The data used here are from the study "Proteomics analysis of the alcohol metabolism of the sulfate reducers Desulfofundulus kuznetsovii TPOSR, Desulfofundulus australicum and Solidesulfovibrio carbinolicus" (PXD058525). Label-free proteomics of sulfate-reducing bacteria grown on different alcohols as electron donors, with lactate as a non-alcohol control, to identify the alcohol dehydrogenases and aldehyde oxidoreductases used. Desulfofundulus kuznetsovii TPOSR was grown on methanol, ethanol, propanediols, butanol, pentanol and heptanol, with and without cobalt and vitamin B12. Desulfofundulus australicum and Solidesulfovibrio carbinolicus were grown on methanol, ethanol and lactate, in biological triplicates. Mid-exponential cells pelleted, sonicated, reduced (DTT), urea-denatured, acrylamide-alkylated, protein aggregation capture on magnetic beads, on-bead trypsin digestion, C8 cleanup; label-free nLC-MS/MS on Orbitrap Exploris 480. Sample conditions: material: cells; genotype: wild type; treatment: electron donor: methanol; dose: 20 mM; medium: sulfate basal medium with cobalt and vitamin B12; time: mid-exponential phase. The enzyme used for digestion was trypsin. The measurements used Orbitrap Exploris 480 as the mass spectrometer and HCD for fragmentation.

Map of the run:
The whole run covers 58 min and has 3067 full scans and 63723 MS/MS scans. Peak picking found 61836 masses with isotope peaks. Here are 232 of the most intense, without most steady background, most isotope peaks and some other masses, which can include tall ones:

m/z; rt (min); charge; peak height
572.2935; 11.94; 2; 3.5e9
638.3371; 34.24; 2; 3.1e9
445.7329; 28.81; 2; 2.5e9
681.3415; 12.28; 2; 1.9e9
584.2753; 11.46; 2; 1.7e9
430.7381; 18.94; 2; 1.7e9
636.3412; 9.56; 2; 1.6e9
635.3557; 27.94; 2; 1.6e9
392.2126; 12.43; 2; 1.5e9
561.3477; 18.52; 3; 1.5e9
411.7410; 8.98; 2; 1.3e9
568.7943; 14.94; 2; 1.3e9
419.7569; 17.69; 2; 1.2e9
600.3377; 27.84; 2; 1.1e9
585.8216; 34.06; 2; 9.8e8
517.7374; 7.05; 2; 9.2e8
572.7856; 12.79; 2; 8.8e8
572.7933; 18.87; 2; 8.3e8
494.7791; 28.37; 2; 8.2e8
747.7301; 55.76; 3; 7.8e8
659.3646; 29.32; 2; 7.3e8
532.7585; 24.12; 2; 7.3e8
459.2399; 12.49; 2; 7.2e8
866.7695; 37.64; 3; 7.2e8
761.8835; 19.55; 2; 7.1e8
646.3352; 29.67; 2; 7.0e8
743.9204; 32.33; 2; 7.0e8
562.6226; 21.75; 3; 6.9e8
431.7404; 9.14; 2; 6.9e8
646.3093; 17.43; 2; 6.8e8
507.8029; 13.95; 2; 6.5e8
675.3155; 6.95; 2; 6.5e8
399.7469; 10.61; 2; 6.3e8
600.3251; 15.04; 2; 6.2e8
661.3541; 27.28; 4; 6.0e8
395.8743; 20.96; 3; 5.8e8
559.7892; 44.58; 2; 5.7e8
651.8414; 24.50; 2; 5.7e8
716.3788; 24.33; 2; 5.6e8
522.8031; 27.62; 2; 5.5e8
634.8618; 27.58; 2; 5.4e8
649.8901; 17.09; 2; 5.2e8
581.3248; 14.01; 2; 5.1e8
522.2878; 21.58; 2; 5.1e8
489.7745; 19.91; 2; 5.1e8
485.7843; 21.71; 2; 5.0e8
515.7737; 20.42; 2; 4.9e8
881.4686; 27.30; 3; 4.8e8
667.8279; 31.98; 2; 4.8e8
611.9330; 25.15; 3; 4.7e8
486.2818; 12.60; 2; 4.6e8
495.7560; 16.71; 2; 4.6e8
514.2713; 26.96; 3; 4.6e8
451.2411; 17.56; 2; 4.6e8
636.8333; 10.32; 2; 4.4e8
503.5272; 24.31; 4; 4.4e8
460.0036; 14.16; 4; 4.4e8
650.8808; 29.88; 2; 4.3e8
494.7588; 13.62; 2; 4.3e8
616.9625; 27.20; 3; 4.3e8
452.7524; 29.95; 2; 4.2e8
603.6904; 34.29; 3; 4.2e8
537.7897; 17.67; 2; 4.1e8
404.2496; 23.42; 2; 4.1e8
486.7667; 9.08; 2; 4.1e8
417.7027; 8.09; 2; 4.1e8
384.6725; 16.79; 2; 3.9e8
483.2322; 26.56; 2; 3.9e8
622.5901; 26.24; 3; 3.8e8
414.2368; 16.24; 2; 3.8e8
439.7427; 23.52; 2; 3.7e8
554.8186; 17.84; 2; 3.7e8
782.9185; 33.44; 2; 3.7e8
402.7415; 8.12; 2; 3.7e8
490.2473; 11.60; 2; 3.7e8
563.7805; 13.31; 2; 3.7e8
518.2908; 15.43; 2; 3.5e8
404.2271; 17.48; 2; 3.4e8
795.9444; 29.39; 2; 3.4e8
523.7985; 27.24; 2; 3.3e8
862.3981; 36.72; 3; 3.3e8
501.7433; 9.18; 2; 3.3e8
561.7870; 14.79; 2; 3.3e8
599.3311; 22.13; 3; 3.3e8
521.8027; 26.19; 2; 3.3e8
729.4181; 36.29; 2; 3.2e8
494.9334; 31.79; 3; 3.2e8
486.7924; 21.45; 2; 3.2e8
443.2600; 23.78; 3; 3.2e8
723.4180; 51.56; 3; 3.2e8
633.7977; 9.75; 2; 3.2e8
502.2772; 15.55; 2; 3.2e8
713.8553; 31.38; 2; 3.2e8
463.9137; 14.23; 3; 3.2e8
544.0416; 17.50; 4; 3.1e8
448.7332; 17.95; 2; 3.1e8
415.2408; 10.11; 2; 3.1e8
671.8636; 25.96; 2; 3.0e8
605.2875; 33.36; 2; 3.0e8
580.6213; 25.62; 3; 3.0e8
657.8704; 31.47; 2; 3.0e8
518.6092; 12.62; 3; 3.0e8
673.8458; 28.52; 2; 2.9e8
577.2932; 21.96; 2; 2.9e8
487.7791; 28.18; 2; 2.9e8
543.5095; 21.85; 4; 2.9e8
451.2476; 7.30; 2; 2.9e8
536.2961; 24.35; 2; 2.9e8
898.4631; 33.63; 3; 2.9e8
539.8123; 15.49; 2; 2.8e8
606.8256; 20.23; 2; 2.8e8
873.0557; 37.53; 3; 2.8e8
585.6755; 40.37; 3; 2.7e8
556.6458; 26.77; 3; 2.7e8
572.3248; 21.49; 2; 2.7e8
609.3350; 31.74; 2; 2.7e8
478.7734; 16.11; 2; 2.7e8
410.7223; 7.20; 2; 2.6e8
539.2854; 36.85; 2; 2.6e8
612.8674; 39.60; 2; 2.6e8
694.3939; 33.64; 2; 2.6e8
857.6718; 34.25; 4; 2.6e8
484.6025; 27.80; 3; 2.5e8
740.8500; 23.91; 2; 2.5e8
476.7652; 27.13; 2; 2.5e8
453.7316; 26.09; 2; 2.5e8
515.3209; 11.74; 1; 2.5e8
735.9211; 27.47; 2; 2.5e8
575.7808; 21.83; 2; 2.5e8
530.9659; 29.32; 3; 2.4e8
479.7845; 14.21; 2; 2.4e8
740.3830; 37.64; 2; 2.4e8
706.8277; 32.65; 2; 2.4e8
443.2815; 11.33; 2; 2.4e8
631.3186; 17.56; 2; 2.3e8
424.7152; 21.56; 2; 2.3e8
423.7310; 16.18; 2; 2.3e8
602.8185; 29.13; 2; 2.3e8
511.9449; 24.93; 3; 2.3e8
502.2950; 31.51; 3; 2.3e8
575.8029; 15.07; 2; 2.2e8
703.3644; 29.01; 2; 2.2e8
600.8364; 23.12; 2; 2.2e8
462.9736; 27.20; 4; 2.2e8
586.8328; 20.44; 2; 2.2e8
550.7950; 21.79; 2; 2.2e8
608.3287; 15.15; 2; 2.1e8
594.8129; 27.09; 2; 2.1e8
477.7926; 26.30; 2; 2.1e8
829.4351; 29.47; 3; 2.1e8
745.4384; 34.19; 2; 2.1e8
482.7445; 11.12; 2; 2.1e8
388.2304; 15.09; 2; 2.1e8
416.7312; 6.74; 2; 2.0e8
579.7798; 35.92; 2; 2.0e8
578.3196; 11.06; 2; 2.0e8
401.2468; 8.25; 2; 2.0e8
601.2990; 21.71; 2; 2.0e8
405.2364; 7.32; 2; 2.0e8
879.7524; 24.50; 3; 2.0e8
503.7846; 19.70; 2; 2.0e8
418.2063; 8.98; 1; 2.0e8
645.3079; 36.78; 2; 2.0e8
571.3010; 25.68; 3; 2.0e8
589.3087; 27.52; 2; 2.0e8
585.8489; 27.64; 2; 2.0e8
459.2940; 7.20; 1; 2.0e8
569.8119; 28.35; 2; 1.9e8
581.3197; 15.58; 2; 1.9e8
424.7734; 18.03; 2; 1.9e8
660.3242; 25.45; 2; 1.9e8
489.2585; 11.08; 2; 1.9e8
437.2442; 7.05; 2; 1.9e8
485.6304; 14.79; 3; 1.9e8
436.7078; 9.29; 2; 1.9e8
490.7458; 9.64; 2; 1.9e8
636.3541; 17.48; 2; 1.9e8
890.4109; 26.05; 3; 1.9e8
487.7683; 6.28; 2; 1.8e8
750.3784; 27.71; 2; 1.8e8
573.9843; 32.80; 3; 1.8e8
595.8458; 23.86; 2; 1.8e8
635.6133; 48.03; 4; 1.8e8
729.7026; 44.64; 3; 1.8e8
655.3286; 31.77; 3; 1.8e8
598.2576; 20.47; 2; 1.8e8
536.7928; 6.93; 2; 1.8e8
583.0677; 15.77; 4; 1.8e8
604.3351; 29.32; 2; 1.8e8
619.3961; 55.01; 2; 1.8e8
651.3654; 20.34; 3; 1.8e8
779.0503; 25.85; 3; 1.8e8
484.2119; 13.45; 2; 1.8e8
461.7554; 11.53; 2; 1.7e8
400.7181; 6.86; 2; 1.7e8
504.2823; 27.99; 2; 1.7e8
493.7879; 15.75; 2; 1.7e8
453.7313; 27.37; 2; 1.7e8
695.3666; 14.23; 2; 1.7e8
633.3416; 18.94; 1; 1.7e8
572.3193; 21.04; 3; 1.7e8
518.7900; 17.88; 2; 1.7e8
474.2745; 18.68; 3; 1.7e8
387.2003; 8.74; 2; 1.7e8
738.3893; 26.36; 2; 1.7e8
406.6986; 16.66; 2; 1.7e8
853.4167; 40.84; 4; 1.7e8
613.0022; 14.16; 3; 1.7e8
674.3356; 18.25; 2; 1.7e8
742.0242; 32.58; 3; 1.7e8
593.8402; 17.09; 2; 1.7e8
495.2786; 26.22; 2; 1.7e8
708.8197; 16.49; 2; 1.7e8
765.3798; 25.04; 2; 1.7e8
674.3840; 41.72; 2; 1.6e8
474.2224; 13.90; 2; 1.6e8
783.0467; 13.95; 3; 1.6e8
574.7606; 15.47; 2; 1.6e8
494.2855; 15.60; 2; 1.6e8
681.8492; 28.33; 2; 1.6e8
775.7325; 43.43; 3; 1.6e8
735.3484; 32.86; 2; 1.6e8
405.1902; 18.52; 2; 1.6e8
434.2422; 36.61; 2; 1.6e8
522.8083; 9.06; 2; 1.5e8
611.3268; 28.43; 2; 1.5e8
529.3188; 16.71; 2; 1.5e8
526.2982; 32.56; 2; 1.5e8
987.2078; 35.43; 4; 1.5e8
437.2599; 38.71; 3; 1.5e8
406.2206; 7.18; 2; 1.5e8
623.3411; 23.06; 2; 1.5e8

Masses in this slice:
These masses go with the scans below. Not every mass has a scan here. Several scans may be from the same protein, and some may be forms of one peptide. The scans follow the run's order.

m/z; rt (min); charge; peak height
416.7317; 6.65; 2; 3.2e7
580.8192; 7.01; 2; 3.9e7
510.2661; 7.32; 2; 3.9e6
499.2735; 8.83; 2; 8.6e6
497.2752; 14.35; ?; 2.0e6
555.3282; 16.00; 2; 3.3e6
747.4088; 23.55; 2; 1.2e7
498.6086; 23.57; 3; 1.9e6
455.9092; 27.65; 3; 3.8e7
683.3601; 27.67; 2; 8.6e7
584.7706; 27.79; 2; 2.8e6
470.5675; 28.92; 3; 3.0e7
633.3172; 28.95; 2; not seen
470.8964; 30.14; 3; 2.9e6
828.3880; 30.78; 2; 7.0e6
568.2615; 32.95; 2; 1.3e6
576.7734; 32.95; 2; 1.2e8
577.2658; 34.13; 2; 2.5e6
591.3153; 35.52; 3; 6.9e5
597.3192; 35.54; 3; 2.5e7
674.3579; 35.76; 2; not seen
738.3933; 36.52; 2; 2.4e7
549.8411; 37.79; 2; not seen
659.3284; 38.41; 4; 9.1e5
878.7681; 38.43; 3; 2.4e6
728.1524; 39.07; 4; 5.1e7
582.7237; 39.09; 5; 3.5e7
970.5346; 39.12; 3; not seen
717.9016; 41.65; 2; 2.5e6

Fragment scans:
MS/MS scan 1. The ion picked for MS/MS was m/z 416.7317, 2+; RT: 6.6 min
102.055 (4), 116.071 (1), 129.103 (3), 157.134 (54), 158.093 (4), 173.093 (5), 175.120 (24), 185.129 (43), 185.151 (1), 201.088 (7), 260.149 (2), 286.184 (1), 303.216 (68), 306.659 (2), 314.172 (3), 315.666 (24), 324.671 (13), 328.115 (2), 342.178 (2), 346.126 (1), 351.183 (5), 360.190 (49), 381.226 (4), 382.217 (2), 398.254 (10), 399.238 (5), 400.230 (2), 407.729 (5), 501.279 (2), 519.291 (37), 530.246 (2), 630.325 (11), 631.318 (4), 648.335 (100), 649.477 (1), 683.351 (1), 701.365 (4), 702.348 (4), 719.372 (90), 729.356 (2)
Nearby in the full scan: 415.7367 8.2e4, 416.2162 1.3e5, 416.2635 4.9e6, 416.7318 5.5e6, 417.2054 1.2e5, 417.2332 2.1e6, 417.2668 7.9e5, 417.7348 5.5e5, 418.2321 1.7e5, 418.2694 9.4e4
Annotated peaks:
mz,ion
102.055,immonium E
157.134,a2
158.093,y1-NH3
173.093,internal-AE-CO
175.120,y1
185.129,b2
201.088,internal-AE
260.149,y4^2
303.216,y2
314.172,b3
315.666,y5-H2O^2
324.671,y5^2
328.115,internal-ETD-H2O
346.126,internal-ETD
351.183,y6-H2O^2
360.190,y6^2
400.230,y3-H2O
407.729,prec-H2O^2
501.279,y4-H2O
519.291,y4
530.246,b5
630.325,y5-H2O
648.335,y5
701.365,y6-H2O
702.348,y6-NH3
719.372,y6
Possible sequences:
#1 LAETDKR (prob. 99%)

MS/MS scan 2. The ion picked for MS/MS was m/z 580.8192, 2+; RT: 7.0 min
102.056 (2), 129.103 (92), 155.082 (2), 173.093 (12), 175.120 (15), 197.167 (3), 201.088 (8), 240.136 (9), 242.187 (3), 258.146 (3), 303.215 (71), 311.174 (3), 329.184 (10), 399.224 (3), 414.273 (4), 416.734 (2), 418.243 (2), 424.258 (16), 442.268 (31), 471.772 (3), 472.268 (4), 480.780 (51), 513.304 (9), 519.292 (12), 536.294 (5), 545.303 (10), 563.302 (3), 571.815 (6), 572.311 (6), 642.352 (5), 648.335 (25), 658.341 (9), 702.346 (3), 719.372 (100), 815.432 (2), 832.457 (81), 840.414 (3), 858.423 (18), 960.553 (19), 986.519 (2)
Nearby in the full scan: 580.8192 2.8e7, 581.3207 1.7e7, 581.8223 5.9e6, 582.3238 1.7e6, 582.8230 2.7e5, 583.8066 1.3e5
Relative to scan 1, the neutral mass is about 328.18 Da heavier. Recurring here: scan 1's y1, y2, y4, y5 and y6. Moved by the same mass: that scan's b2 to 513.304 (b5 here), b3 to 642.352 (b6 here), b5 to 858.423 (b8 here).
Annotated peaks:
mz,ion
102.056,immonium E
173.093,a2
175.120,y1
201.088,b2
240.136,internal-EK-H2O
242.187,internal-KL
258.146,internal-EK
303.215,y2
311.174,b3-H2O
329.184,b3
414.273,a4
416.734,y7^2
418.243,y3
424.258,b4-H2O
442.268,b4
471.772,y8-H2O^2
472.268,y8-NH3^2
480.780,y8^2
513.304,b5
519.292,y4
536.294,y9-H2O^2
545.303,y9^2
571.815,prec-H2O^2
572.311,prec-NH3^2
642.352,b6
648.335,y5
702.346,y6-NH3
719.372,y6
815.432,y7-NH3
832.457,y7
840.414,b8-H2O
858.423,b8
960.553,y8
986.519,b9
Possible sequences:
#1 AEKLAETDKR (prob. 99%)

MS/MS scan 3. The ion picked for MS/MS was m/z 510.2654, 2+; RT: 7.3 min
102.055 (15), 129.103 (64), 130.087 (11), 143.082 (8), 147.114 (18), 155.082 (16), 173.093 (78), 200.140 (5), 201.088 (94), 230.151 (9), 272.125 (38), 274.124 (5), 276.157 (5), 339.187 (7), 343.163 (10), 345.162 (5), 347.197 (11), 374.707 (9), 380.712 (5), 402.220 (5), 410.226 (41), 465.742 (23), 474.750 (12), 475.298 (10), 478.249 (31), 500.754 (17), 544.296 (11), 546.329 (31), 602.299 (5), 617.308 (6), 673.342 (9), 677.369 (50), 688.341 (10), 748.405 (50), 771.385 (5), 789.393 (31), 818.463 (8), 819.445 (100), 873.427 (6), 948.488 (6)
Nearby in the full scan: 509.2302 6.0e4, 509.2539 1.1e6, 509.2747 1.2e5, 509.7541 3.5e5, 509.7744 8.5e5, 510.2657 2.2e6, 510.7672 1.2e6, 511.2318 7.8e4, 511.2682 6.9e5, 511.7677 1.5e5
Annotated peaks:
mz,ion
102.055,immonium E
129.103,y1-H2O
130.087,y1-NH3
143.082,internal-AA
147.114,y1
173.093,a2
200.140,internal-AK
201.088,b2
272.125,b3
274.124,internal-AAM
276.157,y2
339.187,y6^2
343.163,b4
345.162,internal-AAMA
347.197,y3
374.707,y7^2
402.220,internal-AMAK
410.226,y8^2
465.742,y9-H2O^2
474.750,y9^2
546.329,y5
673.342,b7
677.369,y6
748.405,y7
819.445,y8
873.427,b9
948.488,y9
Possible sequences:
#1 AEAAMAKAEK (prob. 99%)

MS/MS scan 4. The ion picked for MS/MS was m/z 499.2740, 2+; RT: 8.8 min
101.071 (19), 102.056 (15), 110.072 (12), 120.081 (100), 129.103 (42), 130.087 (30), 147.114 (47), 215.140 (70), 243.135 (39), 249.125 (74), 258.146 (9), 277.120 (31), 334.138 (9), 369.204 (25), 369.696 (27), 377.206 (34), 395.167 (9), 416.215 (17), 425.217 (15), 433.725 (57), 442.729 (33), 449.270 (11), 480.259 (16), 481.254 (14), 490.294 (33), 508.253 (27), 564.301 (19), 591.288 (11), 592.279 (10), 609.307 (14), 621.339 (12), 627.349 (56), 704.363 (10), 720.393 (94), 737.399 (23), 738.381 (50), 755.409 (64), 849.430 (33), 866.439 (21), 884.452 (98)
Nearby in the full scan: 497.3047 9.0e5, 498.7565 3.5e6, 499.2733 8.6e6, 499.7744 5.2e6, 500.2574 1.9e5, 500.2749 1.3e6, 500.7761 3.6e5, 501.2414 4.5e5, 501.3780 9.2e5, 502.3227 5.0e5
Annotated peaks:
mz,ion
101.071,immonium Q
102.056,immonium E
110.072,immonium H
129.103,y1-H2O
130.087,y1-NH3
147.114,y1
215.140,a2
243.135,b2
258.146,y2-H2O
369.204,y6-H2O^2
369.696,y6-NH3^2
377.206,y3
395.167,internal-EQH
433.725,y7-H2O^2
442.729,y7^2
480.259,a4
490.294,y4
508.253,b4
621.339,b5
627.349,y5
737.399,y6-H2O
738.381,y6-NH3
755.409,y6
866.439,y7-H2O
884.452,y7
Possible sequences:
#1 IEQHLTEK (prob. 99%)

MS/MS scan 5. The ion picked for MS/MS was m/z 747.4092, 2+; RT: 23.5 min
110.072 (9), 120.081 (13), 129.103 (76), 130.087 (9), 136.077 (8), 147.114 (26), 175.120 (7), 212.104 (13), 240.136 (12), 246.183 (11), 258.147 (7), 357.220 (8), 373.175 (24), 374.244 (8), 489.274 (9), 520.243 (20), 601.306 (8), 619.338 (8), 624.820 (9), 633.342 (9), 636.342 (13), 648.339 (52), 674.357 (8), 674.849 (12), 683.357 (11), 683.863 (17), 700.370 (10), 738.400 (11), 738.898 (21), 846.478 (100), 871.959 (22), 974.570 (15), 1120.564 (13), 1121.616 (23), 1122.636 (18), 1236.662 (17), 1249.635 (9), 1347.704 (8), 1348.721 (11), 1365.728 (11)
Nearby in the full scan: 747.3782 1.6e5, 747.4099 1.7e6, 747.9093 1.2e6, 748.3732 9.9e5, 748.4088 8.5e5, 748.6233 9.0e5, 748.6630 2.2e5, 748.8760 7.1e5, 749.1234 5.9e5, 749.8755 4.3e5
Annotated peaks:
mz,ion
120.081,immonium F
129.103,y1-H2O
130.087,y1-NH3
147.114,y1
240.136,b2-H2O
246.183,y2
258.147,b2
357.220,y3-NH3
373.175,b3
374.244,y3
489.274,y4
520.243,b4
601.306,internal-PIFDQ
624.820,b10^2
636.342,y5
648.339,b5
674.357,b11^2
674.849,y11-NH3^2
683.357,y11^2
683.863,y11^2+i
700.370,internal-PIFDQV
738.400,prec-H2O^2
738.898,prec-NH3^2
846.478,y7
974.570,y8
1120.564,b9
1236.662,y10
1347.704,b11
1365.728,y11
Possible sequences:
#1 KEDFKPIFDQVK (prob. 99%)

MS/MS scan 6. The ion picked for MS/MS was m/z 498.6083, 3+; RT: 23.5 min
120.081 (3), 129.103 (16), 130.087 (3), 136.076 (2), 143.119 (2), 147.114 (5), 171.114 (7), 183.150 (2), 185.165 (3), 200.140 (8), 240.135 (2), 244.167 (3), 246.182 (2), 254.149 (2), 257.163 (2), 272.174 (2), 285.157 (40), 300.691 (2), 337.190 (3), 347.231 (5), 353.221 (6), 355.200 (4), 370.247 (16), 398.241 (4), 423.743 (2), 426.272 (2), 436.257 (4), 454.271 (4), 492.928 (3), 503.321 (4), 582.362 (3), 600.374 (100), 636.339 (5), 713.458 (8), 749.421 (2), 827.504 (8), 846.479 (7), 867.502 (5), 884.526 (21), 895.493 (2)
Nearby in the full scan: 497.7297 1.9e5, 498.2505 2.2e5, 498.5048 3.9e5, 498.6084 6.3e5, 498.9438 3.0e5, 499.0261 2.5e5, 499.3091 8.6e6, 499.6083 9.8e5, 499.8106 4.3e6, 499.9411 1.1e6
Same neutral mass as scan 5, at another charge and at about the same time. The peaks in common include scan 5's y1, y2, y5 and y7.
Annotated peaks:
mz,ion
120.081,immonium F
129.103,y1-H2O
130.087,y1-NH3
147.114,y1
240.135,b2-H2O
246.182,y2
423.743,y7^2
492.928,prec-NH3^3
636.339,y5
749.421,y6
846.479,y7
Possible sequences:
#1 KEDFKPIFDQVK (prob. 90%)
Another precursor seems to contribute: LGNIPGVTVK [z=2] - b2 171.114, b3 285.157, y3 347.231, b4 398.241, y5 503.321, y6 600.374, y7 713.458, y8 827.504, y9 884.526

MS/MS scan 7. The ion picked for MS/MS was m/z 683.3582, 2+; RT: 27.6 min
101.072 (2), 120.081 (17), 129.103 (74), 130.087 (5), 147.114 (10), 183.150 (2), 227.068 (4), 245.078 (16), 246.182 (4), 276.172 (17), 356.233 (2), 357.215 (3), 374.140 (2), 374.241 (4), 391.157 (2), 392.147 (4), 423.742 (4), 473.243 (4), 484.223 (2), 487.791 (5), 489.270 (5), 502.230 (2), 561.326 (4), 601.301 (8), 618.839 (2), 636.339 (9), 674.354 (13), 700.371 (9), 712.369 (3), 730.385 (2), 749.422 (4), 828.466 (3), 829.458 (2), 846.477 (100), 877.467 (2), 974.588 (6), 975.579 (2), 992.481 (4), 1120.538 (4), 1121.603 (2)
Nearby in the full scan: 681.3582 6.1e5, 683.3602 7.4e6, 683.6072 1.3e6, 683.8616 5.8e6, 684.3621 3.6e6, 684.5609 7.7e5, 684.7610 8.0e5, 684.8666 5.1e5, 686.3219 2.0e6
Relative to scan 6, this peptide measures about 128.10 Da lighter. Shared peaks include that scan's y1, y2, y5, y6, y7 and y7^2.
Annotated peaks:
mz,ion
101.072,immonium Q
120.081,immonium F
129.103,y1-H2O
130.087,y1-NH3
147.114,y1
227.068,b2-H2O
245.078,b2
246.182,y2
276.172,internal-FK
356.233,y3-H2O
357.215,y3-NH3
374.140,b3-H2O
374.241,y3
392.147,b3
423.742,y7^2
473.243,internal-PIFD
487.791,y8^2
489.270,y4
502.230,b4-H2O
561.326,y9^2
601.301,b10-H2O^2
618.839,y10^2
636.339,y5
674.354,prec-H2O^2
700.371,internal-PIFDQV
712.369,b6-H2O
730.385,b6
749.422,y6
828.466,y7-H2O
829.458,y7-NH3
846.477,y7
992.481,b8
1120.538,b9
Possible sequences:
#1 EDFKPIFDQVK (prob. 99%)

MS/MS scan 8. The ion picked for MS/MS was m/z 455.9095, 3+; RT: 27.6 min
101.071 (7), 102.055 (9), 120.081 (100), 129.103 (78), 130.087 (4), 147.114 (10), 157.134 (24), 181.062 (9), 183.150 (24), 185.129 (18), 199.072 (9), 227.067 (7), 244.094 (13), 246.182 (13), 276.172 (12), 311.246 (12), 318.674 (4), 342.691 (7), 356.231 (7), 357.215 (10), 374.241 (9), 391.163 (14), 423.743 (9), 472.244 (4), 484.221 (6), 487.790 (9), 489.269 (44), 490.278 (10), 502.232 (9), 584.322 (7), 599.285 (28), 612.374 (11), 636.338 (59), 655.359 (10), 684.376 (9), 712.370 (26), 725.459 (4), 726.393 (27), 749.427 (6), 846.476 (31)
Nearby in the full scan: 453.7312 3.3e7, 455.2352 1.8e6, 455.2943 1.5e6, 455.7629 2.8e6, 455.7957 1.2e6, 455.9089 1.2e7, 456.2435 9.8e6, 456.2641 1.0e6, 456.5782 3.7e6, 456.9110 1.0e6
Same neutral mass as scan 7, at another charge and at about the same time. Recurring here: that scan's y2, y3, y4, y5, y6, y7, y7^2 and y8^2.
Annotated peaks:
mz,ion
101.071,immonium Q
102.055,a1
120.081,immonium F
129.103,y1-H2O
130.087,y1-NH3
147.114,y1
227.067,b2-H2O
244.094,internal-DQ
246.182,y2
276.172,internal-FK
318.674,y5^2
356.231,y3-H2O
357.215,y3-NH3
374.241,y3
391.163,internal-FDQ
423.743,y7^2
472.244,y4-NH3
487.790,y8^2
489.269,y4
502.232,b4-H2O
599.285,b5-H2O
636.338,y5
712.370,b6-H2O
749.427,y6
846.476,y7
Possible sequences:
#1 EDFKPIFDQVK (prob. 99%)

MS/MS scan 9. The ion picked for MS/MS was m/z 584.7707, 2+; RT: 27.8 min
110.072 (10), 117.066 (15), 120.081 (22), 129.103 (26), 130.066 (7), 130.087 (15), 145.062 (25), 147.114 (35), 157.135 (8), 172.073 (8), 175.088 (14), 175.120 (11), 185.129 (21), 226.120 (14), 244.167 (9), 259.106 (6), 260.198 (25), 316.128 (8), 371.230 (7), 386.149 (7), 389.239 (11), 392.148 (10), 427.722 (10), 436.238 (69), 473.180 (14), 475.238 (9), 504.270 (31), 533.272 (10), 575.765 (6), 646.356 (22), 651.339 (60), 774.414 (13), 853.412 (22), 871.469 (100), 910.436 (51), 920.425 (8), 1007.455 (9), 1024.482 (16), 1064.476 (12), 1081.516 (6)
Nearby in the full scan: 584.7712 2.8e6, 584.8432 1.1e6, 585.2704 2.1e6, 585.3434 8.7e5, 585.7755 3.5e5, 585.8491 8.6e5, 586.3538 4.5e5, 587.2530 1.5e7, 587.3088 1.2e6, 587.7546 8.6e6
Annotated peaks:
mz,ion
117.066,a2
120.081,immonium F
129.103,y1-H2O
130.087,y1-NH3
145.062,b2
147.114,y1
172.073,internal-GN
259.106,b3
260.198,y2
316.128,b4
371.230,y3-H2O
389.239,y3
392.148,internal-FDE
504.270,y4
575.765,prec-H2O^2
651.339,y5
853.412,y6
910.436,y7
1007.455,y8-NH3
1024.482,y8
1064.476,y9-NH3
1081.516,y9
Possible sequences:
#1 SGNGW[Oxidation]FDELK (prob. 90%)

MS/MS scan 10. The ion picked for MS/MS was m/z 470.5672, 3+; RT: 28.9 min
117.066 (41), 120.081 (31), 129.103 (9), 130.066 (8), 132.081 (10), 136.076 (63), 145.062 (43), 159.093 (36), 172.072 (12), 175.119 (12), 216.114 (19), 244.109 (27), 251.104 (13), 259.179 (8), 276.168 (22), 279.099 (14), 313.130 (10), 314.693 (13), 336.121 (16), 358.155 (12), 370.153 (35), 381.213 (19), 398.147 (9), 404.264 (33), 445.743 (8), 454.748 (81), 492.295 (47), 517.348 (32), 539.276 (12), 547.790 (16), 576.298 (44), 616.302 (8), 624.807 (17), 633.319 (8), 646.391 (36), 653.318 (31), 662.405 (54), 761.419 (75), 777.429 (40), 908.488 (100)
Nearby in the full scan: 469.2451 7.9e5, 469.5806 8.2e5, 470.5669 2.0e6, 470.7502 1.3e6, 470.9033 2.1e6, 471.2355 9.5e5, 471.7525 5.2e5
Annotated peaks:
mz,ion
117.066,a2
120.081,immonium F
145.062,b2
159.093,immonium W
172.072,internal-GN
175.119,y1
216.114,internal-GW-CO
244.109,internal-GW
259.179,y4^2
276.168,y2
314.693,y5-H2O^2
358.155,internal-NGW
381.213,y6^2
404.264,y3
445.743,y7-H2O^2
454.748,y7^2
517.348,y4
539.276,y8-NH3^2
547.790,y8^2
576.298,y9^2
624.807,y10-NH3^2
633.319,y10^2
646.391,y5
653.318,y11-NH3^2
761.419,y6
908.488,y7
Possible sequences:
#1 SGNGWFDELKTR (prob. 99%)
Another precursor seems to contribute: YDGIFLGR [z=2] - b2 279.099, b3 336.121, y4 492.295, y6 662.405, y7 777.429

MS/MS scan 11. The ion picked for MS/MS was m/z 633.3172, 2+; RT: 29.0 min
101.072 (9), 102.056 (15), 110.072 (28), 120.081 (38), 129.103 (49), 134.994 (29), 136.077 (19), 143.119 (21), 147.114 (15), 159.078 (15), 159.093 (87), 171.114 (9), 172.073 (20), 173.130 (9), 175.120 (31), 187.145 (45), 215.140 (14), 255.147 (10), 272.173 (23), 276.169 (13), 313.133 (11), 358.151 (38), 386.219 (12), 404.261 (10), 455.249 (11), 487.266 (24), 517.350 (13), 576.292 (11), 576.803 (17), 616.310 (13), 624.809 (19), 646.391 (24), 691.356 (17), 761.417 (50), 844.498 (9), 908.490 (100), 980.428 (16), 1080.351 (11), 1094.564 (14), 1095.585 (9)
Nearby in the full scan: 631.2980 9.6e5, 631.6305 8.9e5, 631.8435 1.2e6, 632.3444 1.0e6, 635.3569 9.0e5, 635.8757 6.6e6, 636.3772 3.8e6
Against scan 10, this peptide measures about 144.06 Da lighter. The peaks in common include scan 10's y1, y2, y3, y4, y5, y6, y7 and y9^2.
Annotated peaks:
mz,ion
102.056,immonium E
120.081,immonium F
159.093,immonium W
172.073,b2
175.120,y1
276.169,y2
358.151,b3
404.261,y3
517.350,y4
576.292,y9^2
624.809,prec-NH3^2
646.391,y5
761.417,y6
908.490,y7
1094.564,y8
Possible sequences:
#1 NGWFDELKTR (prob. 99%)

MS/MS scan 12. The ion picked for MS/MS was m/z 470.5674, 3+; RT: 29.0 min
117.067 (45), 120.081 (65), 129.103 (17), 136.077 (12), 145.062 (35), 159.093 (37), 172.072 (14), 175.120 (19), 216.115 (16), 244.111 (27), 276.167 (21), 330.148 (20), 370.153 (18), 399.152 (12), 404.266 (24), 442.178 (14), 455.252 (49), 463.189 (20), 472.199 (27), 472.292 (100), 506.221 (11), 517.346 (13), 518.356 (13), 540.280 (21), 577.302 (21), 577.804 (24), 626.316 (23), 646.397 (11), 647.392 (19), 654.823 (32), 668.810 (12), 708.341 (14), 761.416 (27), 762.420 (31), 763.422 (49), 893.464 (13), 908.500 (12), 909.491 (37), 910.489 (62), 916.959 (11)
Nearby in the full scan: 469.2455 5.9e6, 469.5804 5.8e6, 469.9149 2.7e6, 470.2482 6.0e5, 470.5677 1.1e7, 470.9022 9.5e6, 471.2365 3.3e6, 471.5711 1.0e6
Same precursor as scan 10 and at about the same time. Shared peaks include scan 10's b2, y1, y2, y3, y4, y5, y6 and y7.
Annotated peaks:
mz,ion
117.067,a2
120.081,immonium F
145.062,b2
159.093,immonium W
175.120,y1
276.167,y2
404.266,y3
517.346,y4
646.397,y5
761.416,y6
908.500,y7
Possible sequences:
#1 SGNGWFDELKTR (prob. 99%)

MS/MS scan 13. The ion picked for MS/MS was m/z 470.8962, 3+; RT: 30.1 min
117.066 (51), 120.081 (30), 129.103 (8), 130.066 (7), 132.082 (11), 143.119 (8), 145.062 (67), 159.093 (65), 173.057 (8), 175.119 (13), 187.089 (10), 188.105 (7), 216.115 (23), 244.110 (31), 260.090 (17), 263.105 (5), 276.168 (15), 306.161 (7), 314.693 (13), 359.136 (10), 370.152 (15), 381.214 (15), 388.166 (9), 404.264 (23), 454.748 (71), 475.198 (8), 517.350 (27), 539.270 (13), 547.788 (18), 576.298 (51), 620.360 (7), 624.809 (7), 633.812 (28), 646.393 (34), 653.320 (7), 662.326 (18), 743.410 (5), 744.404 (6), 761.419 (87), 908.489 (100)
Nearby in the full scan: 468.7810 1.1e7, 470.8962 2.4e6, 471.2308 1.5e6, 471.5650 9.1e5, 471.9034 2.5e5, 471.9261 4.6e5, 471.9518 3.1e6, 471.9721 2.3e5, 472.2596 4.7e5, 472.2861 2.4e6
Relative to scan 12, this peptide measures about 0.99 Da heavier. Shared peaks include scan 12's b2, y1, y2, y3, y4, y5, y6 and y7.
Annotated peaks:
mz,ion
117.066,a2
120.081,immonium F
145.062,b2
159.093,immonium W
173.057,internal-GN[Deamidated]
175.119,y1
216.115,internal-GW-CO
244.110,internal-GW
260.090,b3
263.105,internal-FD
276.168,y2
314.693,y5-H2O^2
359.136,internal-N[Deamidated]GW
381.214,y6^2
404.264,y3
454.748,y7^2
517.350,y4
539.270,y8-NH3^2
547.788,y8^2
576.298,y9^2
624.809,y10-H2O^2
633.812,y10^2
646.393,y5
653.320,y11-H2O^2
662.326,y11^2
743.410,y6-H2O
761.419,y6
908.489,y7
Possible sequences:
#1 SGN[Deamidated]GWFDELKTR (prob. 99%)

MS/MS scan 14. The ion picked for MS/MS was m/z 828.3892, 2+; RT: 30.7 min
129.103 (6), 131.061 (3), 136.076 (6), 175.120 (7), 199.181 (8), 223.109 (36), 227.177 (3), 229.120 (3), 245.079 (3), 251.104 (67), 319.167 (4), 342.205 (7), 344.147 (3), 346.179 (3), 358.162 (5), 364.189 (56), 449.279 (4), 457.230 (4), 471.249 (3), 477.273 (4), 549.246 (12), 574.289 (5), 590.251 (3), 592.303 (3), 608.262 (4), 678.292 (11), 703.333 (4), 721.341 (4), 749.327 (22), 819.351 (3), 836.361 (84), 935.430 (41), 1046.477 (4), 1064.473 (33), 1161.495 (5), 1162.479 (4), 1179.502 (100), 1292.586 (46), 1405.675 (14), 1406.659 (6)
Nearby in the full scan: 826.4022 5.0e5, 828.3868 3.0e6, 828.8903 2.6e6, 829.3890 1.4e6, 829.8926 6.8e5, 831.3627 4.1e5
Annotated peaks:
mz,ion
136.076,immonium Y
175.120,y1
199.181,internal-LI-CO
223.109,a2
227.177,internal-LI
229.120,internal-ID
245.079,internal-DE
251.104,b2
342.205,internal-LID
344.147,internal-DEV
346.179,b3-H2O
358.162,internal-IDE
364.189,b3
449.279,a4
457.230,internal-IDEV
471.249,internal-LIDE
477.273,b4
549.246,y4
574.289,b5-H2O
590.251,y10^2
592.303,b5
678.292,y5
703.333,y12^2
721.341,b6
749.327,y6
836.361,y7
935.430,y8
1064.473,y9
1161.495,y10-H2O
1162.479,y10-NH3
1179.502,y10
1292.586,y11
1405.675,y12
Possible sequences:
#1 SYLIDEVSAENMER (prob. 99%)

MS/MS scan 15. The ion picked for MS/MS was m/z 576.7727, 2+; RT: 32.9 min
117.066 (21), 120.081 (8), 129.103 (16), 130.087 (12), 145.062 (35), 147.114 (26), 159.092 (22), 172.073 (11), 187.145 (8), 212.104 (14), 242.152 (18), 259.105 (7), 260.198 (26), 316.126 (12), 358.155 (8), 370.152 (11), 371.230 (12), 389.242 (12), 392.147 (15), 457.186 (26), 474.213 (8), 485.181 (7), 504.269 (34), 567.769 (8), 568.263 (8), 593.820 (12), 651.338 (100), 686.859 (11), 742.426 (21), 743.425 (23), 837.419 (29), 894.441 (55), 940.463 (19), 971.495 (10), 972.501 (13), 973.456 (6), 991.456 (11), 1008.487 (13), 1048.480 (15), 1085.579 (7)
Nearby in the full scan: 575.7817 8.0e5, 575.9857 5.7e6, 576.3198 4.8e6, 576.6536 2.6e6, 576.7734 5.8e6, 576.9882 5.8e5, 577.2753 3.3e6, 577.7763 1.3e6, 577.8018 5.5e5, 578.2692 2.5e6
Relative to scan 9, this peptide measures about 16.00 Da lighter. Recurring here: scan 9's b2, b3, b4, y1, y2, y3, y4 and y5. Moved by the same mass: scan 9's y6 to 837.419, y7 to 894.441, y8 to 1008.487.
Annotated peaks:
mz,ion
117.066,a2
120.081,immonium F
129.103,y1-H2O
130.087,y1-NH3
145.062,b2
147.114,y1
159.092,immonium W
172.073,internal-GN
259.105,b3
260.198,y2
316.126,b4
358.155,internal-NGW
371.230,y3-H2O
389.242,y3
392.147,internal-FDE
485.181,b5-NH3
504.269,y4
567.769,prec-H2O^2
568.263,prec-NH3^2
651.338,y5
837.419,y6
894.441,y7
991.456,y8-NH3
1008.487,y8
1048.480,y9-NH3
Possible sequences:
#1 SGNGWFDELK (prob. 99%)

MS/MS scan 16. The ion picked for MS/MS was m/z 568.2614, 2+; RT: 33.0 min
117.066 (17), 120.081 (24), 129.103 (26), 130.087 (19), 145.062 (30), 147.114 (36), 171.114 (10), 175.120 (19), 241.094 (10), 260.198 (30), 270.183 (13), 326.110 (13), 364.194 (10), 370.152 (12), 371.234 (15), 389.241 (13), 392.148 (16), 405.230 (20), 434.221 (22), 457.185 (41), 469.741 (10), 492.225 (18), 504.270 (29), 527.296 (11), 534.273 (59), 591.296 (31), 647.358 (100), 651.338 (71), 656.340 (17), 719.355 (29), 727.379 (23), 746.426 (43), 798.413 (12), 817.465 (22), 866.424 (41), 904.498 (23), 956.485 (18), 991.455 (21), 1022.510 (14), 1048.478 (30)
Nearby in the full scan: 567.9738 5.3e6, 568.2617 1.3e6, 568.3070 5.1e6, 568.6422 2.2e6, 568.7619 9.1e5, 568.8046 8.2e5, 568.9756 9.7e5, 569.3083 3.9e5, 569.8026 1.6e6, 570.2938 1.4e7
Relative to scan 15, the neutral mass is about 17.02 Da lighter. The peaks in common include that scan's b2, y1, y2, y3, y4 and y5. Moved by the same mass: scan 15's y8 to 991.455.
Annotated peaks:
mz,ion
117.066,a2
120.081,immonium F
129.103,y1-H2O
130.087,y1-NH3
145.062,b2
147.114,y1
260.198,y2
371.234,y3-H2O
389.241,y3
392.148,internal-FDE
504.270,y4
651.338,y5
991.455,y8
1048.478,y9
Possible sequences:
#1 SGN[Ammonia-loss]GWFDELK (prob. 55%)

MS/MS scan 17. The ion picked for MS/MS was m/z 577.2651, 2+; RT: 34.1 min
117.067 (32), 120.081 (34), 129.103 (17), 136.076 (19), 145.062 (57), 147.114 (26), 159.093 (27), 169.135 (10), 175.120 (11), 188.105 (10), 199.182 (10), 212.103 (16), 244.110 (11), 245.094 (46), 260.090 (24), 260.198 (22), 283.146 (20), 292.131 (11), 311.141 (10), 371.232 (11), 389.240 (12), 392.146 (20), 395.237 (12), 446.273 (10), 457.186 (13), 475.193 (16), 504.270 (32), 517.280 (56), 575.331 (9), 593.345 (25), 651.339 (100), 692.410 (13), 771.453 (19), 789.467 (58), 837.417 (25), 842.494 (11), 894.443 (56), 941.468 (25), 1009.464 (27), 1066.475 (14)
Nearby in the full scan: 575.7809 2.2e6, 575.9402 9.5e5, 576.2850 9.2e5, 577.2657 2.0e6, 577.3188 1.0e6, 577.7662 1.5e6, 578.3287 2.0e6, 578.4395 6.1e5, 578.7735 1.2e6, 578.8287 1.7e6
Compared with scan 15, the neutral mass is about 0.98 Da heavier. Shared peaks include that scan's b2, y1, y2, y3, y4, y5, y6 and y7. Shifted by that mass: that scan's b3 to 260.090, y8 to 1009.464.
Annotated peaks:
mz,ion
117.067,a2
120.081,immonium F
129.103,y1-H2O
145.062,b2
147.114,y1
159.093,immonium W
244.110,internal-GW
260.090,b3
260.198,y2
371.232,y3-H2O
389.240,y3
392.146,internal-FDE
504.270,y4
651.339,y5
837.417,y6
894.443,y7
1009.464,y8
Possible sequences:
#1 SGN[Deamidated]GWFDELK (prob. 99%)

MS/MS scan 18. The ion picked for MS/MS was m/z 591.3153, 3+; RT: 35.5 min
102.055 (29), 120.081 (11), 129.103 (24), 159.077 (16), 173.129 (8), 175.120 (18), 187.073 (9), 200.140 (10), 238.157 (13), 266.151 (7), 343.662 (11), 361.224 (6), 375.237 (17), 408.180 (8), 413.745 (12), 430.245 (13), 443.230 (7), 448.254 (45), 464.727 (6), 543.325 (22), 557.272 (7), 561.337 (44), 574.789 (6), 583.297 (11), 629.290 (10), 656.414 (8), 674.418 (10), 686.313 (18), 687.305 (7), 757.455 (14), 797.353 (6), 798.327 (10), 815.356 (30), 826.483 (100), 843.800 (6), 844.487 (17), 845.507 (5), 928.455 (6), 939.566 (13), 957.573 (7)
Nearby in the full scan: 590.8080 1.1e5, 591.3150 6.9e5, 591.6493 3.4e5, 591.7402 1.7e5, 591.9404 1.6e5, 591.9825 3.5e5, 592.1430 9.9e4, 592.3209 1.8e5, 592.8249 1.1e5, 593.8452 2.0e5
Annotated peaks:
mz,ion
102.055,immonium E
159.077,a2
175.120,y1
187.073,b2
200.140,internal-AK
343.662,b6^2
361.224,y3
408.180,b7^2
413.745,y8-H2O^2
430.245,y4-H2O
443.230,b4
448.254,y4
464.727,b8^2
543.325,y5-H2O
557.272,b5
561.337,y5
656.414,y6-H2O
674.418,y6
686.313,b6
757.455,y7
797.353,b7-H2O
798.327,b7-NH3
815.356,b7
826.483,y8-H2O
844.487,y8
928.455,b8
939.566,y9-H2O
957.573,y9
Possible sequences:
#1 DAKQNEELST[Dehydrated]LLSSVR (prob. 75%)

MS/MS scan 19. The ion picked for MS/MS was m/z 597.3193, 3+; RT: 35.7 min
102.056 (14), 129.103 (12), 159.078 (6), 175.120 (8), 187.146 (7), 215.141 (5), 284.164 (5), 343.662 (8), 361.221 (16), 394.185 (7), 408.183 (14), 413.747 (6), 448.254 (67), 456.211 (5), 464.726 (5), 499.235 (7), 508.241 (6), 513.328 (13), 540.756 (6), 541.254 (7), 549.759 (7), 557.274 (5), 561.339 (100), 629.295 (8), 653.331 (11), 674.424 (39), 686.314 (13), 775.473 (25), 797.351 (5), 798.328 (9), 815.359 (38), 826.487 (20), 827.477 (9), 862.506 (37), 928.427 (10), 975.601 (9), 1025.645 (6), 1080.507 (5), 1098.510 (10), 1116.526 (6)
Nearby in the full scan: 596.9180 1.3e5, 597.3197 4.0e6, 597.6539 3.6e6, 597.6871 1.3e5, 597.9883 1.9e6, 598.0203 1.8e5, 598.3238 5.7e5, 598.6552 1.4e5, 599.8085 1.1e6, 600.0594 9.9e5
Annotated peaks:
mz,ion
102.056,immonium E
159.078,a2
175.120,y1
187.146,internal-TL-CO
215.141,internal-TL
343.662,b6^2
361.221,y3
408.183,b7^2
448.254,y4
456.211,b8-NH3^2
464.726,b8^2
499.235,b9-H2O^2
508.241,b9^2
549.759,b10-H2O^2
557.274,b5
561.339,y5
674.424,y6
686.314,b6
775.473,y7
797.351,b7-H2O
798.328,b7-NH3
815.359,b7
862.506,y8
1098.510,b10-H2O
1116.526,b10
Possible sequences:
#1 DAKQNEELSTLLSSVR (prob. 99%)

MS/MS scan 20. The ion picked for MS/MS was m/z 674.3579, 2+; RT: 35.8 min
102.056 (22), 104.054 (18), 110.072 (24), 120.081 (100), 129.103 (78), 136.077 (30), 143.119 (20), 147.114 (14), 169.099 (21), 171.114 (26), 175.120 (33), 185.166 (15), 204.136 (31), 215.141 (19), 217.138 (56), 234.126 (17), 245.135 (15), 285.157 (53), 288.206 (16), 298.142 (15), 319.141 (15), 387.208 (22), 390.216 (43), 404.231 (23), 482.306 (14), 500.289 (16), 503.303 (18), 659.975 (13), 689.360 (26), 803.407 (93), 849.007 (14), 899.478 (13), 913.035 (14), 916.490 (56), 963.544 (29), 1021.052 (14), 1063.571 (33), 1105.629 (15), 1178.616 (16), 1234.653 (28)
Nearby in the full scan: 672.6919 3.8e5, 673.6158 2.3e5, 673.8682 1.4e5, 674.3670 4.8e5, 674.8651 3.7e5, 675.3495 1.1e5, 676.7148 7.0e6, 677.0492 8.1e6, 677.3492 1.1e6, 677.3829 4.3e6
Annotated peaks:
mz,ion
102.056,immonium E
120.081,immonium F
129.103,y1-H2O
143.119,a2
147.114,y1
171.114,b2
204.136,y2
285.157,b3
319.141,internal-GNF
390.216,y3
503.303,y4
689.360,y6
803.407,y7
899.478,y8-NH3
916.490,y8
1063.571,y9
1234.653,y11
Possible sequences:
#1 IGNFINGELWGK (prob. 99%)

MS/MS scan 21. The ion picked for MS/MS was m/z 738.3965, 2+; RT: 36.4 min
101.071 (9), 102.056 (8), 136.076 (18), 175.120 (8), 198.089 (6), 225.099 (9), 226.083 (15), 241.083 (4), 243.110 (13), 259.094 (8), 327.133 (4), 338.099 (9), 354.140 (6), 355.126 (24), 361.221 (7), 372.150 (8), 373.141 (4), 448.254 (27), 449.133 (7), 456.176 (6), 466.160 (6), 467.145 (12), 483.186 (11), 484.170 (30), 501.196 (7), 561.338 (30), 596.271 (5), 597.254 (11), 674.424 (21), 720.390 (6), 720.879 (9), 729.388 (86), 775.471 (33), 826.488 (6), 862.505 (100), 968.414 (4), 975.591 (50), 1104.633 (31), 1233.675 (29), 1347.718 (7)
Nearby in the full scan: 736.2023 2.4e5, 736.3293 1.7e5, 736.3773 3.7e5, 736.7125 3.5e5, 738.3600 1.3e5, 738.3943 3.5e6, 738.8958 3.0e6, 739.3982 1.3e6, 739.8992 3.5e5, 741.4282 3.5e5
Compared with scan 19, the neutral mass is about 314.16 Da lighter. Shared peaks include that scan's y1, y3, y4, y5, y6, y7 and y8. Moved by the same mass: that scan's b5 to 243.110 (b2 here), b6 to 372.150 (b3 here), b7 to 501.196 (b4 here).
Annotated peaks:
mz,ion
101.071,a1
102.056,immonium E
175.120,y1
225.099,b2-H2O
226.083,b2-NH3
241.083,internal-EE-H2O
243.110,b2
259.094,internal-EE
354.140,b3-H2O
355.126,b3-NH3
361.221,y3
372.150,b3
448.254,y4
483.186,b4-H2O
484.170,b4-NH3
501.196,b4
561.338,y5
596.271,b5-H2O
597.254,b5-NH3
674.424,y6
729.388,prec-H2O^2
775.471,y7
862.505,y8
975.591,y9
1104.633,y10
1233.675,y11
1347.718,y12
Possible sequences:
#1 QNEELSTLLSSVR (prob. 99%)

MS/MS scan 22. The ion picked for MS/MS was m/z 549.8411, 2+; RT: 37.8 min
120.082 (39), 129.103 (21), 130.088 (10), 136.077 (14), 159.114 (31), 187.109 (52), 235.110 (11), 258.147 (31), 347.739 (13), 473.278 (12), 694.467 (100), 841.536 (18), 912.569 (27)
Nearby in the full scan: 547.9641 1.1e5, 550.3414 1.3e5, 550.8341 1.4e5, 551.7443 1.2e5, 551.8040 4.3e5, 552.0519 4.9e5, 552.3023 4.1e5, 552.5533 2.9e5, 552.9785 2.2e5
Annotated peaks:
mz,ion
120.082,immonium F
159.114,a2
187.109,b2
258.147,b3
347.739,y6^2
694.467,y6
841.536,y7
912.569,y8
Possible sequences:
#1 SVAFPLPVLR (prob. 80%)

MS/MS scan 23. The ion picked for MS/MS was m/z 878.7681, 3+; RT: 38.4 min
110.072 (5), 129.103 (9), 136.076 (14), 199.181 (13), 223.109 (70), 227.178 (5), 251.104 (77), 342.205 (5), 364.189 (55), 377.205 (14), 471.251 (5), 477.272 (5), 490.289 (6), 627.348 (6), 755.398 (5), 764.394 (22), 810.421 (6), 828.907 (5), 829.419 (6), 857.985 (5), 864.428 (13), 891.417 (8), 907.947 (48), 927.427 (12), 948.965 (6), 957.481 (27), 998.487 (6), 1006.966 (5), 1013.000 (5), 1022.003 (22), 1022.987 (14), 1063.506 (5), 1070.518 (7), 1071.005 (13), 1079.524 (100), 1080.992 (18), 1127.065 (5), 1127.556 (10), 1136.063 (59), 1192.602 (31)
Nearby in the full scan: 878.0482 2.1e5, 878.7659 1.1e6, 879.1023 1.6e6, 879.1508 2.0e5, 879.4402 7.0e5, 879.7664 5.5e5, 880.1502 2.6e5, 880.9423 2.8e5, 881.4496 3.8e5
Compared with scan 14, this peptide measures about 978.52 Da heavier. The peaks in common include scan 14's b2, b3 and b4. Moved by the same mass, divided by the ion's charge: that scan's y10^2 to 1079.524 (y18^2 here), y12^2 to 1192.602 (y20^2 here).
Annotated peaks:
mz,ion
110.072,immonium H
129.103,y1-H2O
136.076,immonium Y
199.181,internal-LI-CO
223.109,a2
227.178,internal-LI
251.104,b2
342.205,internal-LID
364.189,b3
377.205,y3
471.251,internal-LIDE
477.272,b4
490.289,y4
627.348,y5
755.398,y6
764.394,y12^2
828.907,y13^2
864.428,y14^2
907.947,y15^2
948.965,y16-NH3^2
957.481,y16^2
1013.000,y17-H2O^2
1022.003,y17^2
1070.518,y18-H2O^2
1071.005,y18-NH3^2
1079.524,y18^2
1127.065,y19-H2O^2
1127.556,y19-NH3^2
1136.063,y19^2
1192.602,y20^2
Possible sequences:
#1 SYLIDEVSAENMERIEQHLTEK (prob. 99%)

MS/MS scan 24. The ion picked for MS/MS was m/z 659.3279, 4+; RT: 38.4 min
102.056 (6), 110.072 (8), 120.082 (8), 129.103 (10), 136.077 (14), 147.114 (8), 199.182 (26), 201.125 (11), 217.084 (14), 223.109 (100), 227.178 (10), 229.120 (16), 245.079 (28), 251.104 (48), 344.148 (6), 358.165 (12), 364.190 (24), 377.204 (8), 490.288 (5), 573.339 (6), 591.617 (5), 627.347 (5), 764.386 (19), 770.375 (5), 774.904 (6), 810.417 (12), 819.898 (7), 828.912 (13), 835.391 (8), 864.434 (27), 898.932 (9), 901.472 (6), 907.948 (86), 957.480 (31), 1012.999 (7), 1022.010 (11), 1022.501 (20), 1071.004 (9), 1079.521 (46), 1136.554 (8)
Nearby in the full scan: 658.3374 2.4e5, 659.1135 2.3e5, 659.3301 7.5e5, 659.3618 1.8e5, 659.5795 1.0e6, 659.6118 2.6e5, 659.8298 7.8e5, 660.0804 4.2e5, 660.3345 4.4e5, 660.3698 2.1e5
The same neutral mass as scan 23, at another charge and at about the same time. Recurring here: scan 23's y5, y12^2, y13^2, y14^2, y15^2, y16^2, y17^2 and y18^2.
Annotated peaks:
mz,ion
102.056,immonium E
110.072,immonium H
129.103,y1-H2O
136.077,immonium Y
147.114,y1
199.182,internal-LI-CO
201.125,internal-ID-CO
217.084,internal-DE-CO
223.109,a2
227.178,internal-LI
229.120,internal-ID
245.079,internal-DE
251.104,b2
344.148,internal-DEV
358.165,internal-IDE
364.190,b3
377.204,y3
490.288,y4
627.347,y5
764.386,y12^2
819.898,y13-H2O^2
828.912,y13^2
864.434,y14^2
898.932,y15-H2O^2
907.948,y15^2
957.480,y16^2
1012.999,y17-H2O^2
1022.010,y17^2
1071.004,y18-NH3^2
1079.521,y18^2
Possible sequences:
#1 SYLIDEVSAENMERIEQHLTEK (prob. 99%)

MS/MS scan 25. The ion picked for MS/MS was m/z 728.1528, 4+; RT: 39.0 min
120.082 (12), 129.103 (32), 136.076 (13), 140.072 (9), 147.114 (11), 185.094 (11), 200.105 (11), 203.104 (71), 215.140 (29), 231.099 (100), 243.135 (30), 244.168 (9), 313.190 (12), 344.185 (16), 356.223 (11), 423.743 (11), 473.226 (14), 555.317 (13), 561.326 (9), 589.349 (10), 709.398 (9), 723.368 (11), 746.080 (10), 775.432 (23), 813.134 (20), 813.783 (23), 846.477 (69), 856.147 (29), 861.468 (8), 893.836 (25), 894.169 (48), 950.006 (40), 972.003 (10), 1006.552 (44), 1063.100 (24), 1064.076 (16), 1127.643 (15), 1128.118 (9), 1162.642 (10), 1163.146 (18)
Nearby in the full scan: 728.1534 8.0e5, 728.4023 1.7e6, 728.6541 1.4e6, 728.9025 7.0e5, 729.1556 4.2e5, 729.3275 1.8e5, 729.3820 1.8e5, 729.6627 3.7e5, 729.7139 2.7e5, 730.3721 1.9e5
Relative to scan 6, the neutral mass is about 1415.78 Da heavier. Shared peaks include that scan's y1, y7 and y7^2.
Annotated peaks:
mz,ion
120.082,immonium F
129.103,y1-H2O
136.076,immonium Y
147.114,y1
200.105,internal-AQ
203.104,a2
215.140,internal-EI-CO
231.099,b2
243.135,internal-EI
313.190,internal-LAQ
344.185,b3
356.223,internal-IEL
423.743,y7^2
473.226,b4
561.326,y9^2
775.432,y20^3
813.134,y21^3
846.477,y7
856.147,y22^3
893.836,y23^3
894.169,y23^3+i
950.006,y16^2
1006.552,y17^2
1063.100,y18^2
1162.642,y20^2
1163.146,y20^2+i
Possible sequences:
#1 TEIELAQILGYGKKEDFKPIFDQVK (prob. 90%)

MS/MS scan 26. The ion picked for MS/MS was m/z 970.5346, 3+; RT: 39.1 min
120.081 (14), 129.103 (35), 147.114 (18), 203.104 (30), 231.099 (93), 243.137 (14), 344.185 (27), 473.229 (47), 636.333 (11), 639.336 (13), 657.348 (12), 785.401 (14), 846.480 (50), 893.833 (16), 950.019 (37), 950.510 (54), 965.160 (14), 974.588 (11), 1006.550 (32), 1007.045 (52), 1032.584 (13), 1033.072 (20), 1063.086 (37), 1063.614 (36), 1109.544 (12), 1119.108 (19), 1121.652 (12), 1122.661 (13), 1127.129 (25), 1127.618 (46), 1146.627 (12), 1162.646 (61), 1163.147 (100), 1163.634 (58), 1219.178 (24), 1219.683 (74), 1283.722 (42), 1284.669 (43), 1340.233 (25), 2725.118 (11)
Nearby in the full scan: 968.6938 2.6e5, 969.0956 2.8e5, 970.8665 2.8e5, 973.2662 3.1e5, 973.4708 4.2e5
The same neutral mass as scan 25, in a different charge state and at about the same time. Recurring here: that scan's b4, y1, y7, y16^2, y17^2, y18^2, y20^2 and y23^3.
Annotated peaks:
mz,ion
120.081,immonium F
129.103,y1-H2O
147.114,y1
203.104,a2
231.099,b2
243.137,internal-EI
344.185,b3
473.229,b4
636.333,y5
639.336,b6-H2O
657.348,b6
785.401,b7
846.480,y7
893.833,y23^3
950.019,y16^2
974.588,y8
1006.550,y17^2
1007.045,y17^2+i
1063.086,y18^2
1121.652,y9
1122.661,y9+i
1127.129,y19^2
1162.646,y20^2
1163.147,y20^2+i
1219.178,y21^2
1283.722,y22^2
1340.233,y23^2
Possible sequences:
#1 TEIELAQILGYGKKEDFKPIFDQVK (prob. 99%)

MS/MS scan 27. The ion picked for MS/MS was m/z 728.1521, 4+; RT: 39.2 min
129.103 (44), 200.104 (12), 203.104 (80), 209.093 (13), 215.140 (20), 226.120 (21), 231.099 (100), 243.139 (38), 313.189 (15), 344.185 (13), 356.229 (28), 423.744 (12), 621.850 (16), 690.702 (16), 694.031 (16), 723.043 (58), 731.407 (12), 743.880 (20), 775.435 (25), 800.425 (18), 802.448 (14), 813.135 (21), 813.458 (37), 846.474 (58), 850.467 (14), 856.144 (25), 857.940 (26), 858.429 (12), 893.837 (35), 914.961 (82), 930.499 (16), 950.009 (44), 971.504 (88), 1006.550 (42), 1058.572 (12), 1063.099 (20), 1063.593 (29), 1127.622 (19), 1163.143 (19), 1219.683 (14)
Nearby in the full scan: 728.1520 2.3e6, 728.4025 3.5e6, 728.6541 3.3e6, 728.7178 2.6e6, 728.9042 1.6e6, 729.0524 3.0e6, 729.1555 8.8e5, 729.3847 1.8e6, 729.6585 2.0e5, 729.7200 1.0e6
Same neutral mass as scan 26, at another charge and at about the same time. The peaks in common include that scan's b2, b3, y7, y16^2, y17^2, y18^2 and y23^3.
Annotated peaks:
mz,ion
129.103,y1-H2O
200.104,internal-AQ
203.104,a2
231.099,b2
313.189,internal-LAQ
344.185,b3
423.744,y7^2
775.435,y20^3
802.448,y13-H2O^2
813.135,y21^3
846.474,y7
856.144,y22^3
893.837,y23^3
950.009,y16^2
1006.550,y17^2
1063.099,y18^2
1063.593,y18^2+i
Possible sequences:
#1 TEIELAQILGYGKKEDFKPIFDQVK (prob. 90%)

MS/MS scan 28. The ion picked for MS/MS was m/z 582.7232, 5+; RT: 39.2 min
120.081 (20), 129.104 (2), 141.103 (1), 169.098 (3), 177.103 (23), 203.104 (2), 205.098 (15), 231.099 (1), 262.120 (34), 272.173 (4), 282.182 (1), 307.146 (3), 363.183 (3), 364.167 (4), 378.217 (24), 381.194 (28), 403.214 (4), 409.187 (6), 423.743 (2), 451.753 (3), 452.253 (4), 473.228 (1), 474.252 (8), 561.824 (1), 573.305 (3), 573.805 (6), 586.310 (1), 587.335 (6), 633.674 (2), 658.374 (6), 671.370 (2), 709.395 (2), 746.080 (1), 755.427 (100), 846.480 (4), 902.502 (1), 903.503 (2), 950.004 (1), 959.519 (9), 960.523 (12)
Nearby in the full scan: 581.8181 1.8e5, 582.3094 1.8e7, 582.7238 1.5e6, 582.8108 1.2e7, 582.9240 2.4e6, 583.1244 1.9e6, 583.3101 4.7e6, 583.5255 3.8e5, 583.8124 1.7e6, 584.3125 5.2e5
Same neutral mass as scan 27, in a different charge state and at about the same time. The peaks in common include scan 27's b2, y7, y7^2 and y16^2.
Annotated peaks:
mz,ion
120.081,immonium F
129.104,y1-H2O
203.104,a2
231.099,b2
423.743,y7^2
473.228,b4
586.310,b5
633.674,y16^3
671.370,y17^3
846.480,y7
950.004,y16^2
959.519,b17-H2O^2
Possible sequences:
#1 TEIELAQILGYGKKEDFKPIFDQVK (prob. 90%)
Another precursor seems to contribute: GFGFPALAMPR [z=2] - b2 205.098, b3 262.120, y2 272.173, y3 403.214, b4 409.187, y4 474.252, y5 587.335, y6 658.374, y7 755.427, y8 902.502

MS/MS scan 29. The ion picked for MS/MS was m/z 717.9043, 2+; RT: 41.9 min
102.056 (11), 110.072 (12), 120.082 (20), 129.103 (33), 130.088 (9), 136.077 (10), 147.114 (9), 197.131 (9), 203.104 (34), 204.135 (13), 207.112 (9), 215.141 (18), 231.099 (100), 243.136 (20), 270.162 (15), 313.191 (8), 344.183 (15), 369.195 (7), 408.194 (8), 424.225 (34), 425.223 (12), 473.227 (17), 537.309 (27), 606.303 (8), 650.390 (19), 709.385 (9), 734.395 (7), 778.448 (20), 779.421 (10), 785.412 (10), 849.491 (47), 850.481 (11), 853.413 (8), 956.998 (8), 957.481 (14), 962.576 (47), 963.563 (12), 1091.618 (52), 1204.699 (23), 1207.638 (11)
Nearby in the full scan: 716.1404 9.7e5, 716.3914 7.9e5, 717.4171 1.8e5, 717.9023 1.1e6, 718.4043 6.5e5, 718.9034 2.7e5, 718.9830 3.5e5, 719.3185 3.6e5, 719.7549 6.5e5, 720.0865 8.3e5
Against scan 26, the neutral mass is about 1474.79 Da lighter. The peaks in common include scan 26's b2, b3, b4, b7 and y1.
Annotated peaks:
mz,ion
102.056,immonium E
129.103,y1-H2O
130.088,y1-NH3
136.077,immonium Y
147.114,y1
203.104,a2
204.135,y2
215.141,internal-EI-CO
231.099,b2
243.136,internal-EI
313.191,internal-LAQ
344.183,b3
424.225,y4
473.227,b4
537.309,y5
650.390,y6
709.385,prec-NH3^2
778.448,y7
785.412,b7
849.491,y8
962.576,y9
1091.618,y10
1204.699,y11
Possible sequences:
#1 TEIELAQILGYGK (prob. 99%)

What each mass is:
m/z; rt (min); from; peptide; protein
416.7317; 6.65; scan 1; LAETDKR; Heat resistance protein YfdX1 (A0A4P6HIE6)
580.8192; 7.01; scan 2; AEKLAETDKR; Heat resistance protein YfdX1 (A0A4P6HIE6)
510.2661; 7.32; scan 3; AEAAMAKAEK; Heat resistance protein YfdX1 (A0A4P6HIE6)
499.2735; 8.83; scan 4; IEQHLTEK; Uncharacterized protein (A0A4P6HS40)
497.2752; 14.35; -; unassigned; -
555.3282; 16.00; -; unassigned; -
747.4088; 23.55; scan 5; KEDFKPIFDQVK; Heat resistance protein YfdX1 (A0A4P6HIE6)
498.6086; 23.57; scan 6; KEDFKPIFDQVK; Heat resistance protein YfdX1 (A0A4P6HIE6)
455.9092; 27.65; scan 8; EDFKPIFDQVK; Heat resistance protein YfdX1 (A0A4P6HIE6)
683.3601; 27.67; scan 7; EDFKPIFDQVK; Heat resistance protein YfdX1 (A0A4P6HIE6)
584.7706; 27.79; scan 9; SGNGW[Oxidation]FDELK; Heat resistance protein YfdX1 (A0A4P6HIE6)
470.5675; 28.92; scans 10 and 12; SGNGWFDELKTR; Heat resistance protein YfdX1 (A0A4P6HIE6)
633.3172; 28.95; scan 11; NGWFDELKTR; Heat resistance protein YfdX1 (A0A4P6HIE6)
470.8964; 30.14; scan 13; SGN[Deamidated]GWFDELKTR; Heat resistance protein YfdX1 (A0A4P6HIE6)
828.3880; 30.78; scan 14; SYLIDEVSAENMER; Uncharacterized protein (A0A4P6HS40)
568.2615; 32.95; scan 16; SGN[Ammonia-loss]GWFDELK (uncertain); Heat resistance protein YfdX1 (A0A4P6HIE6), if the peptide is right
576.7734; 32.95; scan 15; SGNGWFDELK; Heat resistance protein YfdX1 (A0A4P6HIE6)
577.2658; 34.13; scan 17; SGN[Deamidated]GWFDELK; Heat resistance protein YfdX1 (A0A4P6HIE6)
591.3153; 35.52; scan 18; DAKQNEELST[Dehydrated]LLSSVR (uncertain); Heat resistance protein YfdX1 (A0A4P6HIE6), if the peptide is right
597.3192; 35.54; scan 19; DAKQNEELSTLLSSVR; Heat resistance protein YfdX1 (A0A4P6HIE6)
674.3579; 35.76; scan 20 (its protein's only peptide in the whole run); IGNFINGELWGK; lgt (rests on one peptide)
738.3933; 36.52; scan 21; QNEELSTLLSSVR; Heat resistance protein YfdX1 (A0A4P6HIE6)
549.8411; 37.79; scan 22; SVAFPLPVLR (uncertain); Heat resistance protein YfdX1 (A0A4P6HIE6), if the peptide is right
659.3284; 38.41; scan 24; SYLIDEVSAENMERIEQHLTEK; Uncharacterized protein (A0A4P6HS40)
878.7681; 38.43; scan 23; SYLIDEVSAENMERIEQHLTEK; Uncharacterized protein (A0A4P6HS40)
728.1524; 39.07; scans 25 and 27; TEIELAQILGYGKKEDFKPIFDQVK; Heat resistance protein YfdX1 (A0A4P6HIE6)
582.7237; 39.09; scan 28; TEIELAQILGYGKKEDFKPIFDQVK; Heat resistance protein YfdX1 (A0A4P6HIE6)
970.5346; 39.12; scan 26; TEIELAQILGYGKKEDFKPIFDQVK; Heat resistance protein YfdX1 (A0A4P6HIE6)
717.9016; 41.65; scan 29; TEIELAQILGYGK; Heat resistance protein YfdX1 (A0A4P6HIE6)

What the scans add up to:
- Scans 1, 2, 3, 5, 6, 7, 8, 9, 10, 11, 12, 13, 15, 17, 19, 21, 25, 26, 27, 28 and 29: 12 peptides of Heat resistance protein YfdX1 (C3Y92_06055, A0A4P6HIE6, Solidesulfovibrio carbinolicus). These scans cover residues 220-277 and 288-299 of its 304 residues. Scans 16, 18 and 22 may belong here too.
- Scans 4, 14, 23 and 24: 3 peptides of Uncharacterized protein (C3Y92_13370, A0A4P6HS40, Solidesulfovibrio carbinolicus). These scans cover residues 3-24 of its 111 residues.